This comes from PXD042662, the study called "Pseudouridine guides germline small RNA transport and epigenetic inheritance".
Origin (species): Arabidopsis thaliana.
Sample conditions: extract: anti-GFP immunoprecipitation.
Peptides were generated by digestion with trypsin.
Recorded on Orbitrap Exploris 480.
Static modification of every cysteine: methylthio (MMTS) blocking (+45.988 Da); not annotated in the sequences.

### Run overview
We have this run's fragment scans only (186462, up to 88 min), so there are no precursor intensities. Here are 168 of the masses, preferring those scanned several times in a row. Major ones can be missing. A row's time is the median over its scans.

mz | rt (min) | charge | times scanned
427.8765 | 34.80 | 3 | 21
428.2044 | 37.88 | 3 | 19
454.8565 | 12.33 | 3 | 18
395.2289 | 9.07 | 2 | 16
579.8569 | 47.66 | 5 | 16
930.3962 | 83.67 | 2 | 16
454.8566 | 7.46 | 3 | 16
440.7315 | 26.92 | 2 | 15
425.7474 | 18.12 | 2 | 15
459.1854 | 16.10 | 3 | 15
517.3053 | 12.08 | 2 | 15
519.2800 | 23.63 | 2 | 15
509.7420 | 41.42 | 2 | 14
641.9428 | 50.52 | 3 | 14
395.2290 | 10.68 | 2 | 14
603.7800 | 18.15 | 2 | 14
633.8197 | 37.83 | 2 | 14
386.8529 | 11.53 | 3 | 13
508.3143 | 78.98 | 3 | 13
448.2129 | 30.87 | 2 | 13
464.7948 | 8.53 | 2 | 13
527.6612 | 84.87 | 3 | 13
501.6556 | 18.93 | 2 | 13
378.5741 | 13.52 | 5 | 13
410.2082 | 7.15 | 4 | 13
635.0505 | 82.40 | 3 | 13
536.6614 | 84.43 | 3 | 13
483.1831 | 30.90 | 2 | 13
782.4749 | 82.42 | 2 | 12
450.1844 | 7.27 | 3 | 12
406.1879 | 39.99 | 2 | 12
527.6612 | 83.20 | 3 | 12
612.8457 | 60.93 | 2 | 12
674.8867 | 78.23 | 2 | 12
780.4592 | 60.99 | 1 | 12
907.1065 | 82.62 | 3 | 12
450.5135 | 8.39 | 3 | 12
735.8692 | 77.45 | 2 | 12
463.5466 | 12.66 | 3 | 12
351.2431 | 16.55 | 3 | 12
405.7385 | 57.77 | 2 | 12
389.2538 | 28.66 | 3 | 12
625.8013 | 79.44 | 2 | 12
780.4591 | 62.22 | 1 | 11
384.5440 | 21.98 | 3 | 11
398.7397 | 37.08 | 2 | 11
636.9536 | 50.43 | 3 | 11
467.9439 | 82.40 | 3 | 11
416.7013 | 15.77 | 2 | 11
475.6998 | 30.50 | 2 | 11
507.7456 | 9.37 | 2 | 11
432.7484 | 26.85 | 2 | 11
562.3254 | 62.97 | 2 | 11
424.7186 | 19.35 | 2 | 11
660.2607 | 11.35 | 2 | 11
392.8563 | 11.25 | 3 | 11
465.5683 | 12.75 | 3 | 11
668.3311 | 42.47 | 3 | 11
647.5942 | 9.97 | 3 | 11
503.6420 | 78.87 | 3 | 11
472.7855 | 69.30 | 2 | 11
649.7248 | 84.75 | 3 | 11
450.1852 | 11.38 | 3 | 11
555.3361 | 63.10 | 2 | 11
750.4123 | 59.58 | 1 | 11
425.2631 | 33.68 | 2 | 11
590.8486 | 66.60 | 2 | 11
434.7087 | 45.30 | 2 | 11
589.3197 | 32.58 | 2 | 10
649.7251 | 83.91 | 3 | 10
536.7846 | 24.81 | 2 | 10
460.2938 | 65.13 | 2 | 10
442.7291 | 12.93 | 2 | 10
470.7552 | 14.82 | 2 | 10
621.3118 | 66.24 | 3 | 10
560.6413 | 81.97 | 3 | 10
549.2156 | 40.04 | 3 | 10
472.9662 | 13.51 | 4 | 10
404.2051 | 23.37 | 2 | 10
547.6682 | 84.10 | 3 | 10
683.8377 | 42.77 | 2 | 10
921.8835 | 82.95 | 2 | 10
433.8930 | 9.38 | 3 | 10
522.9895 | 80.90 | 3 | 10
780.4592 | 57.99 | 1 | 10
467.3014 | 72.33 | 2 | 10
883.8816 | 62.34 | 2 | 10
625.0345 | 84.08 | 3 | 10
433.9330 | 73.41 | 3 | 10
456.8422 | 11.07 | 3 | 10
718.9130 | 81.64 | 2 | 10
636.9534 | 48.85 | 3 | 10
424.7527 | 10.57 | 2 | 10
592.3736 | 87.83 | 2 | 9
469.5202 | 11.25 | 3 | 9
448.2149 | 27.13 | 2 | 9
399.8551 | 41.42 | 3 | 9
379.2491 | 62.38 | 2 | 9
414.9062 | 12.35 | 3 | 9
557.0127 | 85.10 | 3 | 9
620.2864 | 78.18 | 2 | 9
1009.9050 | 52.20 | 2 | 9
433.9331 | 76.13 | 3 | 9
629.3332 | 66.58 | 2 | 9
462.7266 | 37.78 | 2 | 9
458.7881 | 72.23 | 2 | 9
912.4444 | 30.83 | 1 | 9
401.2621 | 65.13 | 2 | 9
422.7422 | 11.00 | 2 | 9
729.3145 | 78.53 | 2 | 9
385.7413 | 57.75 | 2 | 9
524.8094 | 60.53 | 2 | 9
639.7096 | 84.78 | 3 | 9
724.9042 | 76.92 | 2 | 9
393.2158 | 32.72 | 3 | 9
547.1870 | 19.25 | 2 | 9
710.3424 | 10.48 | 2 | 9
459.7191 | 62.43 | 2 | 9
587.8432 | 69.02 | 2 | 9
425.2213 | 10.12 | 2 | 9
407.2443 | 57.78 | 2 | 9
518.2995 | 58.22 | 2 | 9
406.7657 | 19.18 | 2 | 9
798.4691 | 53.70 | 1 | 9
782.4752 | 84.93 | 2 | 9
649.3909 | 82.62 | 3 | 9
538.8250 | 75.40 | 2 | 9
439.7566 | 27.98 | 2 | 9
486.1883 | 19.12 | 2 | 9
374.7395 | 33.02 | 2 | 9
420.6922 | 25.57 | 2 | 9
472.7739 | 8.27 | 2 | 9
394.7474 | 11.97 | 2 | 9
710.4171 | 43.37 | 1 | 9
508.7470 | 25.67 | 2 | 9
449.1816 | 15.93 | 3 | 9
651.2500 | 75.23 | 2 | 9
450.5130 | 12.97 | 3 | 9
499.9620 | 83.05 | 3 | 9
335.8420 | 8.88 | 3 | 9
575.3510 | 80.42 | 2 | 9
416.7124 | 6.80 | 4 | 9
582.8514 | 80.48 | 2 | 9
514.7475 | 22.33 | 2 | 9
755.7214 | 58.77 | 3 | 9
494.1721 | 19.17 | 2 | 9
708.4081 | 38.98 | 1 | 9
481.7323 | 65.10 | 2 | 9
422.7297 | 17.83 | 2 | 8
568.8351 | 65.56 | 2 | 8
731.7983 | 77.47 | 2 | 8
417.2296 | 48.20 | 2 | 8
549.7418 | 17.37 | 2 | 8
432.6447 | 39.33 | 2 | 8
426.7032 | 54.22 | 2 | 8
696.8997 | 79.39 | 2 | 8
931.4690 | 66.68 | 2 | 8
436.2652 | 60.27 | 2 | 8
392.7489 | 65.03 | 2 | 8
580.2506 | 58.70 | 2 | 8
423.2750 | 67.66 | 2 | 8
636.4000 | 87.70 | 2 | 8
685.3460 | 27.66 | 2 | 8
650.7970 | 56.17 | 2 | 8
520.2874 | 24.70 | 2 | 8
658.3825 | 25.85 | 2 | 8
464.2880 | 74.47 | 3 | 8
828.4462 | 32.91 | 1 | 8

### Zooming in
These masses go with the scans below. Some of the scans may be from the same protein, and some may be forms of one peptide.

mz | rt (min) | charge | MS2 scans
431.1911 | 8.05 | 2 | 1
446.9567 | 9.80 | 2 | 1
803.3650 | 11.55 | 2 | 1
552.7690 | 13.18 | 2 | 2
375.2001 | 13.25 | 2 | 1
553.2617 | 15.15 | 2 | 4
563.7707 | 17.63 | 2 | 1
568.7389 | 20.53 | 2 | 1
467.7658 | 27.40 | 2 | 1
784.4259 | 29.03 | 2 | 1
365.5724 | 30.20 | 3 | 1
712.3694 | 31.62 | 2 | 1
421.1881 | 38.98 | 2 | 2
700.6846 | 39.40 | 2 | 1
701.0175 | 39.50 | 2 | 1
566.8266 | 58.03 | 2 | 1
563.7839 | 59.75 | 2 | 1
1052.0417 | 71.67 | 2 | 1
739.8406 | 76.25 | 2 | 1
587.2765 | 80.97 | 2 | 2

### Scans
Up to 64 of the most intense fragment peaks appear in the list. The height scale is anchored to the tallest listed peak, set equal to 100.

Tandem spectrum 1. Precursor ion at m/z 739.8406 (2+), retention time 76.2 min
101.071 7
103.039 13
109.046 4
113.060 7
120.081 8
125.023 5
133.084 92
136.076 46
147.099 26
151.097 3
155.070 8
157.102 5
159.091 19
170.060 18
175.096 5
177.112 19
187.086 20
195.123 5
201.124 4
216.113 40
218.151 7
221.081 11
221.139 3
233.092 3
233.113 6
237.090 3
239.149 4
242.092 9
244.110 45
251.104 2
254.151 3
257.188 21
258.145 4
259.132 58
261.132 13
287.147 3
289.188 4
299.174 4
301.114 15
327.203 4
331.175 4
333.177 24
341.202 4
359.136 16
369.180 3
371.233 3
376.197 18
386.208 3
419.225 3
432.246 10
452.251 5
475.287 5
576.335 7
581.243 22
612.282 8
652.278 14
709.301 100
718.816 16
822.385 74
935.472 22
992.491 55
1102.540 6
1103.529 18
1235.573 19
Assignments: y3 +GEK at 333.177; y4 +V at 432.246; y5 +C at 581.243; y6 +A at 652.278; y7 +G at 709.301; y8 +L at 822.385; y9 +L at 935.472; y10 +G at 992.491; y12 +DQ at 1235.573; b2 +GW at 244.110; b3 +D at 359.136; y2-H2O at 258.145; y2-NH3 at 259.132; y11-H2O at 1102.540; y11-NH3 at 1103.529; a2 at 216.113; int(QGL) at 299.174; int(DQG) at 301.114; Q immonium at 101.071; W immonium at 159.091
Best candidate: GWDQGLLGACVGEK
Posterior probability: 0.99
Competing matches: none
From: Peptidyl-prolyl cis-trans isomerase FKBP15-1 (FKBP15-1, Q38935) (or a close relative)

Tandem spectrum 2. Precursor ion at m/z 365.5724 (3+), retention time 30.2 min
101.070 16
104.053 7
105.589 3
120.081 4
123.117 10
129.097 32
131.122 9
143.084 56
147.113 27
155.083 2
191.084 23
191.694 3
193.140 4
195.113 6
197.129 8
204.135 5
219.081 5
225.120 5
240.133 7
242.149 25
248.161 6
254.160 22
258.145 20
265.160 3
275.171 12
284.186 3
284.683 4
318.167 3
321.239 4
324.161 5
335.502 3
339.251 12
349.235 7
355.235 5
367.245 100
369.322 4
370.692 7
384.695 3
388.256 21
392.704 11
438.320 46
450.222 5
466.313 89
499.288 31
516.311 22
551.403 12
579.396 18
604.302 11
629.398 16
Assignments: y1 +K at 147.113; y2 +Q at 275.171; y3 +L at 388.256; y4 +Q at 516.311; y5 +L at 629.398; b2 +RP at 254.160; b3 +L at 367.245; b4 +V at 466.313; b5 +L at 579.396; y2-NH3 at 258.145; y4-NH3 at 499.288; b3-H2O at 349.235; a3 at 339.251; a4 at 438.320; a5 at 551.403; int(LQ) at 242.149; int(LQL) at 355.235; Q immonium at 101.070
Best candidate: RPLVLQLQK
Posterior probability: 0.99
Competing matches: none
From: Phragmoplastin DRP1A (DRP1A, P42697)

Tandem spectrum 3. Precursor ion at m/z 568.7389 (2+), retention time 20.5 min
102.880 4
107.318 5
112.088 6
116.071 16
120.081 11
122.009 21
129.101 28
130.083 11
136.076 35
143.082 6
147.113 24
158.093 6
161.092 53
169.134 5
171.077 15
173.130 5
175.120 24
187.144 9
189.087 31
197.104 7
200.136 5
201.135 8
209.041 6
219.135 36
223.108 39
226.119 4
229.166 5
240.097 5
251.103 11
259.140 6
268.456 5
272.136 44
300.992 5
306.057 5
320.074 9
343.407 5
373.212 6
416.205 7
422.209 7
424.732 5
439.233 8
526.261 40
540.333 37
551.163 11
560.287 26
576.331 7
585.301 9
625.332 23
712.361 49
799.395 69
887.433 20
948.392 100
Assignments: y1 +R at 175.120; y3 +YT at 439.233; y4 +S at 526.261; y5 +V at 625.332; y6 +S at 712.361; y7 +S at 799.395; y8 +C at 948.392; b2 +TS at 189.087; y1-NH3 at 158.093; y2-NH3 at 259.140; y3-NH3 at 422.209; b2-H2O at 171.077; b3-H2O at 320.074; a2 at 161.092; int(SY-CO) at 223.108; int(SY) at 251.103; R-NH3 immonium at 112.088; Y immonium at 136.076
Best candidate: TSCSSVSYTR
Posterior probability: 0.99
Competing matches: none
From: Embryo-specific protein ATS3A (ATS3A, Q681K2)

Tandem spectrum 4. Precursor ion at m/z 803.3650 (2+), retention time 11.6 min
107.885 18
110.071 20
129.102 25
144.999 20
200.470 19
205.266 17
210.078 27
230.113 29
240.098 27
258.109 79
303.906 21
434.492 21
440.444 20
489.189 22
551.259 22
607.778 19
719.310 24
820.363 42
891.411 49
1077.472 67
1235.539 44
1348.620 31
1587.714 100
Assignments: y6 at 719.310; y7 +T at 820.363; y8 +A at 891.411; y10 +GE at 1077.472; y12 +GT at 1235.539; y13 +I at 1348.620; b2 +QE at 258.109; y1-H2O at 129.102; b2-H2O at 240.098; a2 at 230.113
Best candidate: QEIGTGEATEQEEGK
Posterior probability: 0.90
Competing matches: none
From: Protein IQ-DOMAIN 32 (IQD32, Q9FXI5)

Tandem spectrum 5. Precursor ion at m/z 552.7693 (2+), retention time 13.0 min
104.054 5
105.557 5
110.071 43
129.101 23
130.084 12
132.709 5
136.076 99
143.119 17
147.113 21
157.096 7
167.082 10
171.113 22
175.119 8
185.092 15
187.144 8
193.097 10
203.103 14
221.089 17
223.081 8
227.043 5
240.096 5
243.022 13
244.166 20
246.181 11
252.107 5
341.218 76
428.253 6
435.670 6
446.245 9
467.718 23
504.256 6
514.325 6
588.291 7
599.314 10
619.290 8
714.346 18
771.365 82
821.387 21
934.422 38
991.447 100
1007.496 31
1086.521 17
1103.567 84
Assignments: y1 +K at 147.113; y2 +P at 244.166; y3 +P at 341.218; y4 +S at 428.253; y6 +NG at 599.314; y7 +D at 714.346; y8 +G at 771.365; y9 +Y at 934.422; y9++ at 467.718; y10 +G at 991.447; b2 +LG at 171.113; y1-H2O at 129.101; y1-NH3 at 130.084; a2 at 143.119; int(SP-CO) at 157.096; int(SP-H2O) at 167.082; int(SP) at 185.092; Y immonium at 136.076
Best candidate: LGYGDNGSPPK
Posterior probability: 0.99
Competing matches: none
From: Peptidyl-prolyl cis-trans isomerase FKBP15-1 (FKBP15-1, Q38935)

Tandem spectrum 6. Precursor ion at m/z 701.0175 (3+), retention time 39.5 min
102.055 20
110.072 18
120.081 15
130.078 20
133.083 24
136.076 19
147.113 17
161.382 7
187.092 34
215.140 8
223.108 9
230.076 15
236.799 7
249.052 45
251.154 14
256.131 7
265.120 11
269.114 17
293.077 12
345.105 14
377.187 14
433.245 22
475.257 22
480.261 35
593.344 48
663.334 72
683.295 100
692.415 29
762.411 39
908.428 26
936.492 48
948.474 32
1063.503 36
Assignments: y1 +K at 147.113; y4 +NAT at 433.245; y6 +TE at 663.334; y7 +V at 762.411; y9 +GE at 948.474; y10 +D at 1063.503; b2 +LH at 251.154; b4 +TQ at 480.261; b5 +I at 593.344; b6 +V at 692.415; b8 +ED at 936.492; E immonium at 102.055; H immonium at 110.072
Best candidate: LHTQIVEDVDGEVTENATK at M+3
Posterior probability: 0.99
Competing matches: none
From: DEK-C domain-containing protein (AXX17_At1g57990, A0A178WIK2)

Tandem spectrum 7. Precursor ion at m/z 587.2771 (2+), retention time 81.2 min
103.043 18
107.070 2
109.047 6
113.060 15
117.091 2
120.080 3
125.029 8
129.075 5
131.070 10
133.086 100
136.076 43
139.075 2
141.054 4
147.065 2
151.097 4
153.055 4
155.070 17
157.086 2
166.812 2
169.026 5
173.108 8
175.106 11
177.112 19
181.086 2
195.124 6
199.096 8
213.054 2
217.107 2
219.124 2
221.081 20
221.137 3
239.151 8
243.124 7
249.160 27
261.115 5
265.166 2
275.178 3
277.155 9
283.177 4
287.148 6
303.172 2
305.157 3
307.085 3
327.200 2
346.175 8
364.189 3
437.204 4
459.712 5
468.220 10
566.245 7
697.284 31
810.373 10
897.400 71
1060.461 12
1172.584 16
Assignments: y3 +ICR at 437.204; y4 +E at 566.245; y5 +M at 697.284; y6 +I at 810.373; y7 +S at 897.400; y8 +Y at 1060.461; b2 +LY at 277.155; b3 +S at 364.189; y2-NH3 at 307.085; b3-H2O at 346.175; a2 at 249.160; Y immonium at 136.076
Best candidate: LYSIMEICR
Posterior probability: 0.99
Competing matches: none
From: Phragmoplastin DRP1A (DRP1A, P42697)

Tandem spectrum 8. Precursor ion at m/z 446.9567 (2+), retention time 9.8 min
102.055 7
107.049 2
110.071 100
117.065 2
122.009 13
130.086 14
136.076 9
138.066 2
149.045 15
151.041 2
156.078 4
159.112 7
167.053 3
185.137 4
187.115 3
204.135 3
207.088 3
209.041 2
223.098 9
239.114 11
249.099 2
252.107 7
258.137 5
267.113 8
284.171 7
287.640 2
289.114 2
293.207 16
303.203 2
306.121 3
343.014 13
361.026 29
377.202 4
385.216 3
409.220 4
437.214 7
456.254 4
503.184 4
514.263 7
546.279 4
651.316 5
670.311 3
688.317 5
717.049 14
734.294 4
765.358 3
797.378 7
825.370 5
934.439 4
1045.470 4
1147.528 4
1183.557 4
Assignments: nothing assigned
Best candidate: unassigned

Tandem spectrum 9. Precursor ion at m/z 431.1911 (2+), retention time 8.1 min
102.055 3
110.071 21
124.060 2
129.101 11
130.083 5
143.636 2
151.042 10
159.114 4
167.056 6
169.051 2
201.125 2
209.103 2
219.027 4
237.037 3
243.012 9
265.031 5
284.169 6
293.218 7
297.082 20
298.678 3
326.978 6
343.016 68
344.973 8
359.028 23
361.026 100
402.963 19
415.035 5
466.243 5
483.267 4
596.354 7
Assignments: y2 +HK at 284.169; y4 +QA at 483.267; y5 +L at 596.354; y5++ at 298.678; b2 +CD at 265.031; y1-H2O at 129.101; y4-NH3 at 466.243; a2 at 237.037; H immonium at 110.071
Best candidate: CDLQAHK at M+1
Posterior probability: 0.60
Competing matches: none
From: Peptidyl-prolyl cis-trans isomerase FKBP15-1 (FKBP15-1, Q38935), if the peptide is right

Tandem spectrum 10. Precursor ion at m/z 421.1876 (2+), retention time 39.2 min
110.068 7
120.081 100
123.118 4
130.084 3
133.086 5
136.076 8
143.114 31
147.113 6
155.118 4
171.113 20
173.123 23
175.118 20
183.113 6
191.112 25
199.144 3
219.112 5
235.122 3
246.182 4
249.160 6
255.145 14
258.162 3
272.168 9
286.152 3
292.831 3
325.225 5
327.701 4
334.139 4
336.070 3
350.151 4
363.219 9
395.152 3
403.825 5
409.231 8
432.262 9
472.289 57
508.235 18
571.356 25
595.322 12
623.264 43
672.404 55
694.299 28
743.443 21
Assignments: y1 +R at 175.118; y4 +ACL at 508.235; y5 +D at 623.264; y6 +A at 694.299; b2 +FA at 219.112; b3 +D at 334.139; int(DAC) at 336.070; F immonium at 120.081
Best candidate: FADACLR
Posterior probability: 0.95
Competing matches: none
From: Malate dehydrogenase 2, peroxisomal (PMDH2, Q9ZP05) (or a close relative)
Likely co-fragmented peptide: VATVSLPR, charge 2, m/z 421.76; its peaks: b2 at 171.113; y4 at 472.289; y5 at 571.356; y6 at 672.404; y7 at 743.443

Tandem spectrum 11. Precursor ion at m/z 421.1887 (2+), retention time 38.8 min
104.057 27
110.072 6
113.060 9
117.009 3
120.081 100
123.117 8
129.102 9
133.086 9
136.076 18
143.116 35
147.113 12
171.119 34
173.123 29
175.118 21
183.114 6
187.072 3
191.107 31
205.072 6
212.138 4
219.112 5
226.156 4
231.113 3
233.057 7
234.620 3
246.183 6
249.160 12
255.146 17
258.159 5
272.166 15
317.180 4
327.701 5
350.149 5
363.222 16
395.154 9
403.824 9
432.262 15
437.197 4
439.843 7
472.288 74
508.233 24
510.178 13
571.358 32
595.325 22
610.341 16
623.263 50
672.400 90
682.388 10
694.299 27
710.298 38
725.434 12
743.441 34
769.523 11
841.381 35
The same precursor as scan 10 and at about the same time. Shared peaks include scan 10's b2, y1, y4, y5 and y6.
Assignments: y1 +R at 175.118; y3 +CL at 437.197; y4 +A at 508.233; y5 +D at 623.263; y6 +A at 694.299; b2 +FA at 219.112; F immonium at 120.081
Best candidate: FADACLR
Posterior probability: 0.98
Competing matches: none
From: Malate dehydrogenase 2, peroxisomal (PMDH2, Q9ZP05) (or a close relative)
Likely co-fragmented peptide: VATVSLPR, charge 2, m/z 421.76; its peaks: y4 at 472.288; y5 at 571.358; y6 at 672.400; y7 at 743.441

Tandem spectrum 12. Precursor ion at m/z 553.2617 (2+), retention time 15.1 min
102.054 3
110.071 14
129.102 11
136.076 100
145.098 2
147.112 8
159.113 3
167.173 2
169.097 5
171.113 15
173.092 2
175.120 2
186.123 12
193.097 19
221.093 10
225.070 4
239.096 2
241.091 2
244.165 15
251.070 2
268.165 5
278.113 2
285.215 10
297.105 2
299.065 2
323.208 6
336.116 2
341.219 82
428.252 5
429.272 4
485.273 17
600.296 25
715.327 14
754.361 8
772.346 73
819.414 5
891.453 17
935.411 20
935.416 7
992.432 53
Compared with scan 5, the neutral mass is about 0.98 Da heavier. The peaks in common include scan 5's b2, y1, y2, y3 and y4. Shifted by that mass: that scan's y6 to 600.296, y7 to 715.327, y8 to 772.346, y9 to 935.411, y10 to 992.432.
Assignments: y1 +K at 147.112; y2 +P at 244.165; y3 +P at 341.219; y4 +S at 428.252; y5 +G at 485.273; y6 +N[+0.9840] at 600.296; y7 +D at 715.327; y8 +G at 772.346; y9 +Y at 935.411; y10 +G at 992.432; b2 +LG at 171.113; y1-H2O at 129.102; y3-H2O at 323.208; int(GY-CO) at 193.097; int(GY) at 221.093; int(GYG) at 278.113; Y immonium at 136.076
Best candidate: LGYGDN[+0.9840]GSPPK
Posterior probability: 0.99
Competing matches: none
From: Peptidyl-prolyl cis-trans isomerase FKBP15-1 (FKBP15-1, Q38935)

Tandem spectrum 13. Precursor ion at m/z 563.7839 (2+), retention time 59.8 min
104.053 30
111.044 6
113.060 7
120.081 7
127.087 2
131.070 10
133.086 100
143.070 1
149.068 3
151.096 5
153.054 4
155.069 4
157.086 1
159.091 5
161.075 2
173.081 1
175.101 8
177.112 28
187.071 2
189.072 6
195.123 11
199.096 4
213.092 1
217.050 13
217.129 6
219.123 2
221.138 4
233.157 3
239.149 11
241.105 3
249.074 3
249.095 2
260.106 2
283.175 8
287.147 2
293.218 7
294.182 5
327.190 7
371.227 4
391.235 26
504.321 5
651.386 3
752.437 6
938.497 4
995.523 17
Assignments: y2 +FK at 294.182; y3 +P at 391.235; y4 +L at 504.321; y5 +F at 651.386; y6 +T at 752.437; y8 +GE at 938.497; y9 +G at 995.523; b2 +MG at 189.072; a2 at 161.075; M immonium at 104.053; F immonium at 120.081
Best candidate: MGGETFLPFK
Posterior probability: 0.99
Competing matches: none
From: Serine--tRNA ligase, cytoplasmic (At5g27470, Q39230)

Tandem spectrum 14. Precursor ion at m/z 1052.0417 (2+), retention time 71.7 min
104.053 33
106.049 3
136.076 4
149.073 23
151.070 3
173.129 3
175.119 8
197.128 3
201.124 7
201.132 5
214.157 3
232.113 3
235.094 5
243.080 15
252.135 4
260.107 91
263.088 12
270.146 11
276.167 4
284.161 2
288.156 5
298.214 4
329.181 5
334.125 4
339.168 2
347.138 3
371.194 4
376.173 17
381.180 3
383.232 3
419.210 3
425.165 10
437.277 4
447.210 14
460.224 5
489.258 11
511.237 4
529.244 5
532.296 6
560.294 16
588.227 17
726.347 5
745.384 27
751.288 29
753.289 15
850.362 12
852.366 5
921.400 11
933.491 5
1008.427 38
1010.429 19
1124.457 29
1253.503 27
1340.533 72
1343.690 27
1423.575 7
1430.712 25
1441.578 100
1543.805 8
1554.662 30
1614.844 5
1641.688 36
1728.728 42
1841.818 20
Assignments: y9 at 933.491; y13 at 1343.690; y14 +S at 1430.712; y15 +I at 1543.805; y16 +A at 1614.844; b2 +CI at 263.088; b3 +I at 376.173; b4 +L at 489.258; b5 +A at 560.294; a2 at 235.094
Best candidate: CIILAISPANQDIATSDAIK
Posterior probability: 0.40
Competing matches: CIILAISPANQDLATSDAIK (0.40)
Leucine and isoleucine cannot be told apart here.
From: Phragmoplastin DRP1A (DRP1A, P42697) (or a close relative), if the peptide is right

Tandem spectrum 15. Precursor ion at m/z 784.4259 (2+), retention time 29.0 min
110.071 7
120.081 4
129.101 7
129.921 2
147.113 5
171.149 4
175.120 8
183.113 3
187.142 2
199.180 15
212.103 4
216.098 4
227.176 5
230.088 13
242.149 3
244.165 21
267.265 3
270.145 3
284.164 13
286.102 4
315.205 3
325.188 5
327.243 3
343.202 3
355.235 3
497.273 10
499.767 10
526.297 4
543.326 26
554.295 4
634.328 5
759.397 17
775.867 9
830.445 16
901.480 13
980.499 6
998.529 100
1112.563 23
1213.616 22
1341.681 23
Assignments: y1 +R at 175.120; y5 at 543.326; y7 +SE at 759.397; y8 +A at 830.445; y9 +A at 901.480; y10 +P at 998.529; y10++ at 499.767; y11 +N at 1112.563; y12 +T at 1213.616; y14 +GA at 1341.681; b2 +II at 227.176; b4 +GA at 355.235; y5-NH3 at 526.297; y13-NH3++ at 634.328; a2 at 199.180; a4 at 327.243; int(NP) at 212.103; int(TN) at 216.098; int(IGA) at 242.149
Best candidate: IIGATNPAASEPGTIR
Posterior probability: 0.99
Competing matches: none
From: Nucleoside diphosphate kinase 1 (NDK1, P39207)

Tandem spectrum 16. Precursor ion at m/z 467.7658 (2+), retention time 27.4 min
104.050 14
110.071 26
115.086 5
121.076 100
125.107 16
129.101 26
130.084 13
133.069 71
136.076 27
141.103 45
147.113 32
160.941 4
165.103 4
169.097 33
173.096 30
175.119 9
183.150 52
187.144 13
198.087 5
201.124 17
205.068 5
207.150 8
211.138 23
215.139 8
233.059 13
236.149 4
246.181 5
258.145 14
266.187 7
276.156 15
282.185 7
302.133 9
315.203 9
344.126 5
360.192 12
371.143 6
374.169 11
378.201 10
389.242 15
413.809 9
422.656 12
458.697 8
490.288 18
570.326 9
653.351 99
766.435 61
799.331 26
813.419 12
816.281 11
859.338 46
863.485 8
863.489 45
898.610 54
Assignments: y1 +K at 147.113; y2 +E at 276.156; y3 +I at 389.242; y4 +T at 490.288; y5 +Y at 653.351; y6 +I at 766.435; y7 +P at 863.489; b2 +AP at 169.097; b3 +I at 282.185; y1-H2O at 129.101; y2-H2O at 258.145; a2 at 141.103; int(IYT-H2O) at 360.192; int(IYT) at 378.201; Y immonium at 136.076
Best candidate: APIYTIEK
Posterior probability: 0.99
Competing matches: none
From: Splicing factor Cactin (CTN, F4I2J8)

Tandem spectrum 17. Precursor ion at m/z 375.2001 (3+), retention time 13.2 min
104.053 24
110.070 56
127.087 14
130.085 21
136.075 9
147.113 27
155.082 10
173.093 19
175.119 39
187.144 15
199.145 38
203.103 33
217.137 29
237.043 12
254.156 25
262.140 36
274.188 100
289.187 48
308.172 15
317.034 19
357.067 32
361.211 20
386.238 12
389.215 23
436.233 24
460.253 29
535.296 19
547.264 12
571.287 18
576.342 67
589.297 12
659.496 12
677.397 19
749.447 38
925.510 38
Assignments: y1 +R at 175.119; y2 +V at 274.188; y3 +D at 389.215; y4 +A at 460.253; y5 +E at 589.297; b3 +GLH at 308.172; b5 +AG at 436.233; b6 +V at 535.296; y5-H2O at 571.287; H immonium at 110.070
Best candidate: GLHAGVEADVR
Posterior probability: 0.99
Competing matches: none
From: Splicing factor Cactin (CTN, F4I2J8)

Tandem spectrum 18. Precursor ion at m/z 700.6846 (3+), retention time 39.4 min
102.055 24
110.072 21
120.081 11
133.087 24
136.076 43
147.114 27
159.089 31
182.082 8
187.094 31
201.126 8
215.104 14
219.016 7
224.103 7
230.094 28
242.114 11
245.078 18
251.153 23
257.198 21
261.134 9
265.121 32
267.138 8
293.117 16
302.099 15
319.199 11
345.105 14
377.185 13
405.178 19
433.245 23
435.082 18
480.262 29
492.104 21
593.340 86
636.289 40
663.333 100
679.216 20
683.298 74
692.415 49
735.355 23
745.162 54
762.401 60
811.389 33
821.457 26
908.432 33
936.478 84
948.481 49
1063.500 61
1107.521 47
Assignments: y1 +K at 147.114; y3 +AT at 319.199; y4 +N at 433.245; y6 +TE at 663.333; y7 +V at 762.401; y9 +GE at 948.481; y10 +D at 1063.500; b2 +LH at 251.153; b4 +TQ at 480.262; b5 +I at 593.340; b6 +V at 692.415; b7 +E at 821.457; b8 +D at 936.478; int(VT) at 201.126; int(DV) at 215.104; int(ED) at 245.078; int(DGE) at 302.099; E immonium at 102.055; H immonium at 110.072
Best candidate: LHTQIVEDVDGEVTENATK at M+2
Posterior probability: 0.99
Competing matches: none
From: DEK-C domain-containing protein (AXX17_At1g57990, A0A178WIK2)

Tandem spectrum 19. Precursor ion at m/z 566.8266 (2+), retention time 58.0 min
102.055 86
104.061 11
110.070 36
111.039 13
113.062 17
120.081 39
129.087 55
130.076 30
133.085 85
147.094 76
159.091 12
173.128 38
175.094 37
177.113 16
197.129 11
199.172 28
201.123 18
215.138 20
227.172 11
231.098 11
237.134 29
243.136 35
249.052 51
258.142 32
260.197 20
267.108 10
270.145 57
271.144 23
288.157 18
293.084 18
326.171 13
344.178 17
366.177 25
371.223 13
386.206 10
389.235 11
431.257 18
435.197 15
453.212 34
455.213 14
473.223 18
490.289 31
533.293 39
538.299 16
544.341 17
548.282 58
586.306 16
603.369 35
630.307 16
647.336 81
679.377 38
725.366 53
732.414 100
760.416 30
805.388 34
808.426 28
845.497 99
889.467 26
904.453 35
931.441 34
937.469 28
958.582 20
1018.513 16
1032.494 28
Assignments: y2 +IK at 260.197; y3 +E at 389.235; y4 +T at 490.289; y5 +I at 603.369; y6 +E at 732.414; y7 +L at 845.497; y8 +L at 958.582; b3 +SSL at 288.157; y3-H2O at 371.223; b3-H2O at 270.145; int(EITE) at 473.223; E immonium at 102.055
Best candidate: SSLLEITEIK
Posterior probability: 0.99
Competing matches: none
From: DEK-C domain-containing protein (AXX17_At1g57990, A0A178WIK2)

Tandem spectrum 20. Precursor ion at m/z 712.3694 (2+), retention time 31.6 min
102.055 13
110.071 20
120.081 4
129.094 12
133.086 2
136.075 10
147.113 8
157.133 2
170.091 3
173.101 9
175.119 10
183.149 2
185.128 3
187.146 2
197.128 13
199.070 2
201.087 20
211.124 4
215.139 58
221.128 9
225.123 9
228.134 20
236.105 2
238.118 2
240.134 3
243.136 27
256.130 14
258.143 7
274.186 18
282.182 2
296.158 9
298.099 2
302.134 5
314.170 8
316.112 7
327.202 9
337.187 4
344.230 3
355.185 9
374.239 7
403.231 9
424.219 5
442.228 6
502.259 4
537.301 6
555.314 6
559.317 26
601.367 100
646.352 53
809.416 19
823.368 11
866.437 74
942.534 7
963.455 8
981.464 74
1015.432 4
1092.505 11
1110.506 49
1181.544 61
Assignments: nothing assigned
Best candidate: unassigned
A peptide near this m/z would explain some peaks: ELAEDGYSGVEVR, charge 2, m/z 712.34; its peaks: y1 at 175.119; b2 at 243.136; y2 at 274.186; b3 at 314.170; y3 at 403.231; y5 at 559.317; y6 at 646.352; y7 at 809.416; y8 at 866.437; y9 at 981.464; y10 at 1110.506; y11 at 1181.544

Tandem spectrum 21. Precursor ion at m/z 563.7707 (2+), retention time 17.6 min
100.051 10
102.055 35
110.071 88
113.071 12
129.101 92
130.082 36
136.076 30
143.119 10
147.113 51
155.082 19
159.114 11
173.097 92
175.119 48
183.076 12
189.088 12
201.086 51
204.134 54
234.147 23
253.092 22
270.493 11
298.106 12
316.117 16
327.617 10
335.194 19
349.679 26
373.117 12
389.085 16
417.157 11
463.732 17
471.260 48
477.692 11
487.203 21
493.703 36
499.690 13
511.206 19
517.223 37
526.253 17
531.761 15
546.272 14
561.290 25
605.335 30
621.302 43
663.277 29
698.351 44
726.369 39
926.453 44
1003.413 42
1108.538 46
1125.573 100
Assignments: y1 +K at 147.113; y2 +G at 204.134; y5 +DLE at 561.290; y6 +H at 698.351; y6++ at 349.679; y8 +DI at 926.453; y8++ at 463.732; b2 +EA at 201.086; b3 +D at 316.117; y1-H2O at 129.101; b2-H2O at 183.076; b3-H2O at 298.106; b6-H2O at 663.277; a1 at 102.055; H immonium at 110.071
Best candidate: EADIHDLEGK
Posterior probability: 0.40
Competing matches: EADLHDLEGK (0.40)
Leucine and isoleucine cannot be told apart here.
From: LUC7 related protein (UNE6, A0A1I9LRM4)

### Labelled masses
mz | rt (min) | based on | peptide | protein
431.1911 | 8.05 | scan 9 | CDLQAHK at M+1 (uncertain) | FKBP15-1, if the peptide is right
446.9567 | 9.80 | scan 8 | no label | -
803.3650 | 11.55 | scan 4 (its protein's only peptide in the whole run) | QEIGTGEATEQEEGK | IQD32 (rests on one peptide)
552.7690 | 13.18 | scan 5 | LGYGDNGSPPK | FKBP15-1
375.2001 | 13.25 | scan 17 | GLHAGVEADVR | CTN
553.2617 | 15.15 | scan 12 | LGYGDN[+0.9840]GSPPK | FKBP15-1
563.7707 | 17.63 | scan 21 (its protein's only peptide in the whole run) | EADIHDLEGK (I or L uncertain) | UNE6 (rests on one peptide)
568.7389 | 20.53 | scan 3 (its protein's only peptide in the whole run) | TSCSSVSYTR | ATS3A (rests on one peptide)
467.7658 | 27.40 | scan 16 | APIYTIEK | CTN
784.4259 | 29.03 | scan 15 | IIGATNPAASEPGTIR | NDK1
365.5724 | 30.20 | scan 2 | RPLVLQLQK | DRP1A
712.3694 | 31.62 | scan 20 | no label | -
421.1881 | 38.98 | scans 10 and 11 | FADACLR | PMDH2 (or a close relative)
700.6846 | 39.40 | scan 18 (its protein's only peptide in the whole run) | LHTQIVEDVDGEVTENATK at M+2 | DEK-C domain-containing protein (A0A178WIK2) (rests on one peptide)
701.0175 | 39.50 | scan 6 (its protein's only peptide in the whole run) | LHTQIVEDVDGEVTENATK at M+3 | DEK-C domain-containing protein (A0A178WIK2) (rests on one peptide)
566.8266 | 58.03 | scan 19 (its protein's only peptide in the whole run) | SSLLEITEIK | DEK-C domain-containing protein (A0A178WIK2) (rests on one peptide)
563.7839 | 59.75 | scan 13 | MGGETFLPFK | At5g27470
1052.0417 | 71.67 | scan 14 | CIILAISPANQDIATSDAIK (only a guess) | DRP1A (or a close relative), if the peptide is right
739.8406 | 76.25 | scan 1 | GWDQGLLGACVGEK | FKBP15-1 (or a close relative)
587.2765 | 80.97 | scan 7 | LYSIMEICR | DRP1A

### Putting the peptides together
- Scans 1, 5 and 12: 2 peptides of Peptidyl-prolyl cis-trans isomerase FKBP15-1 (FKBP15-1, Q38935). These scans cover residues 91-104 and 113-123 of its 153 residues. 1 of the peptides could also come from a close relative. Scan 9 may belong here too.
- Scans 2 and 7: 2 peptides of Phragmoplastin DRP1A (DRP1A, P42697). These scans cover residues 70-78 and 332-340 of its 610 residues. Scan 14 may belong here too.
- Scans 6, 18 and 19: 2 peptides of DEK-C domain-containing protein (AXX17_At1g57990, A0A178WIK2). These scans cover residues 30-39 and 83-101 of its 125 residues.
- Scans 16 and 17: 2 peptides of Splicing factor Cactin (CTN, F4I2J8). These scans cover residues 372-382 and 649-656 of its 716 residues.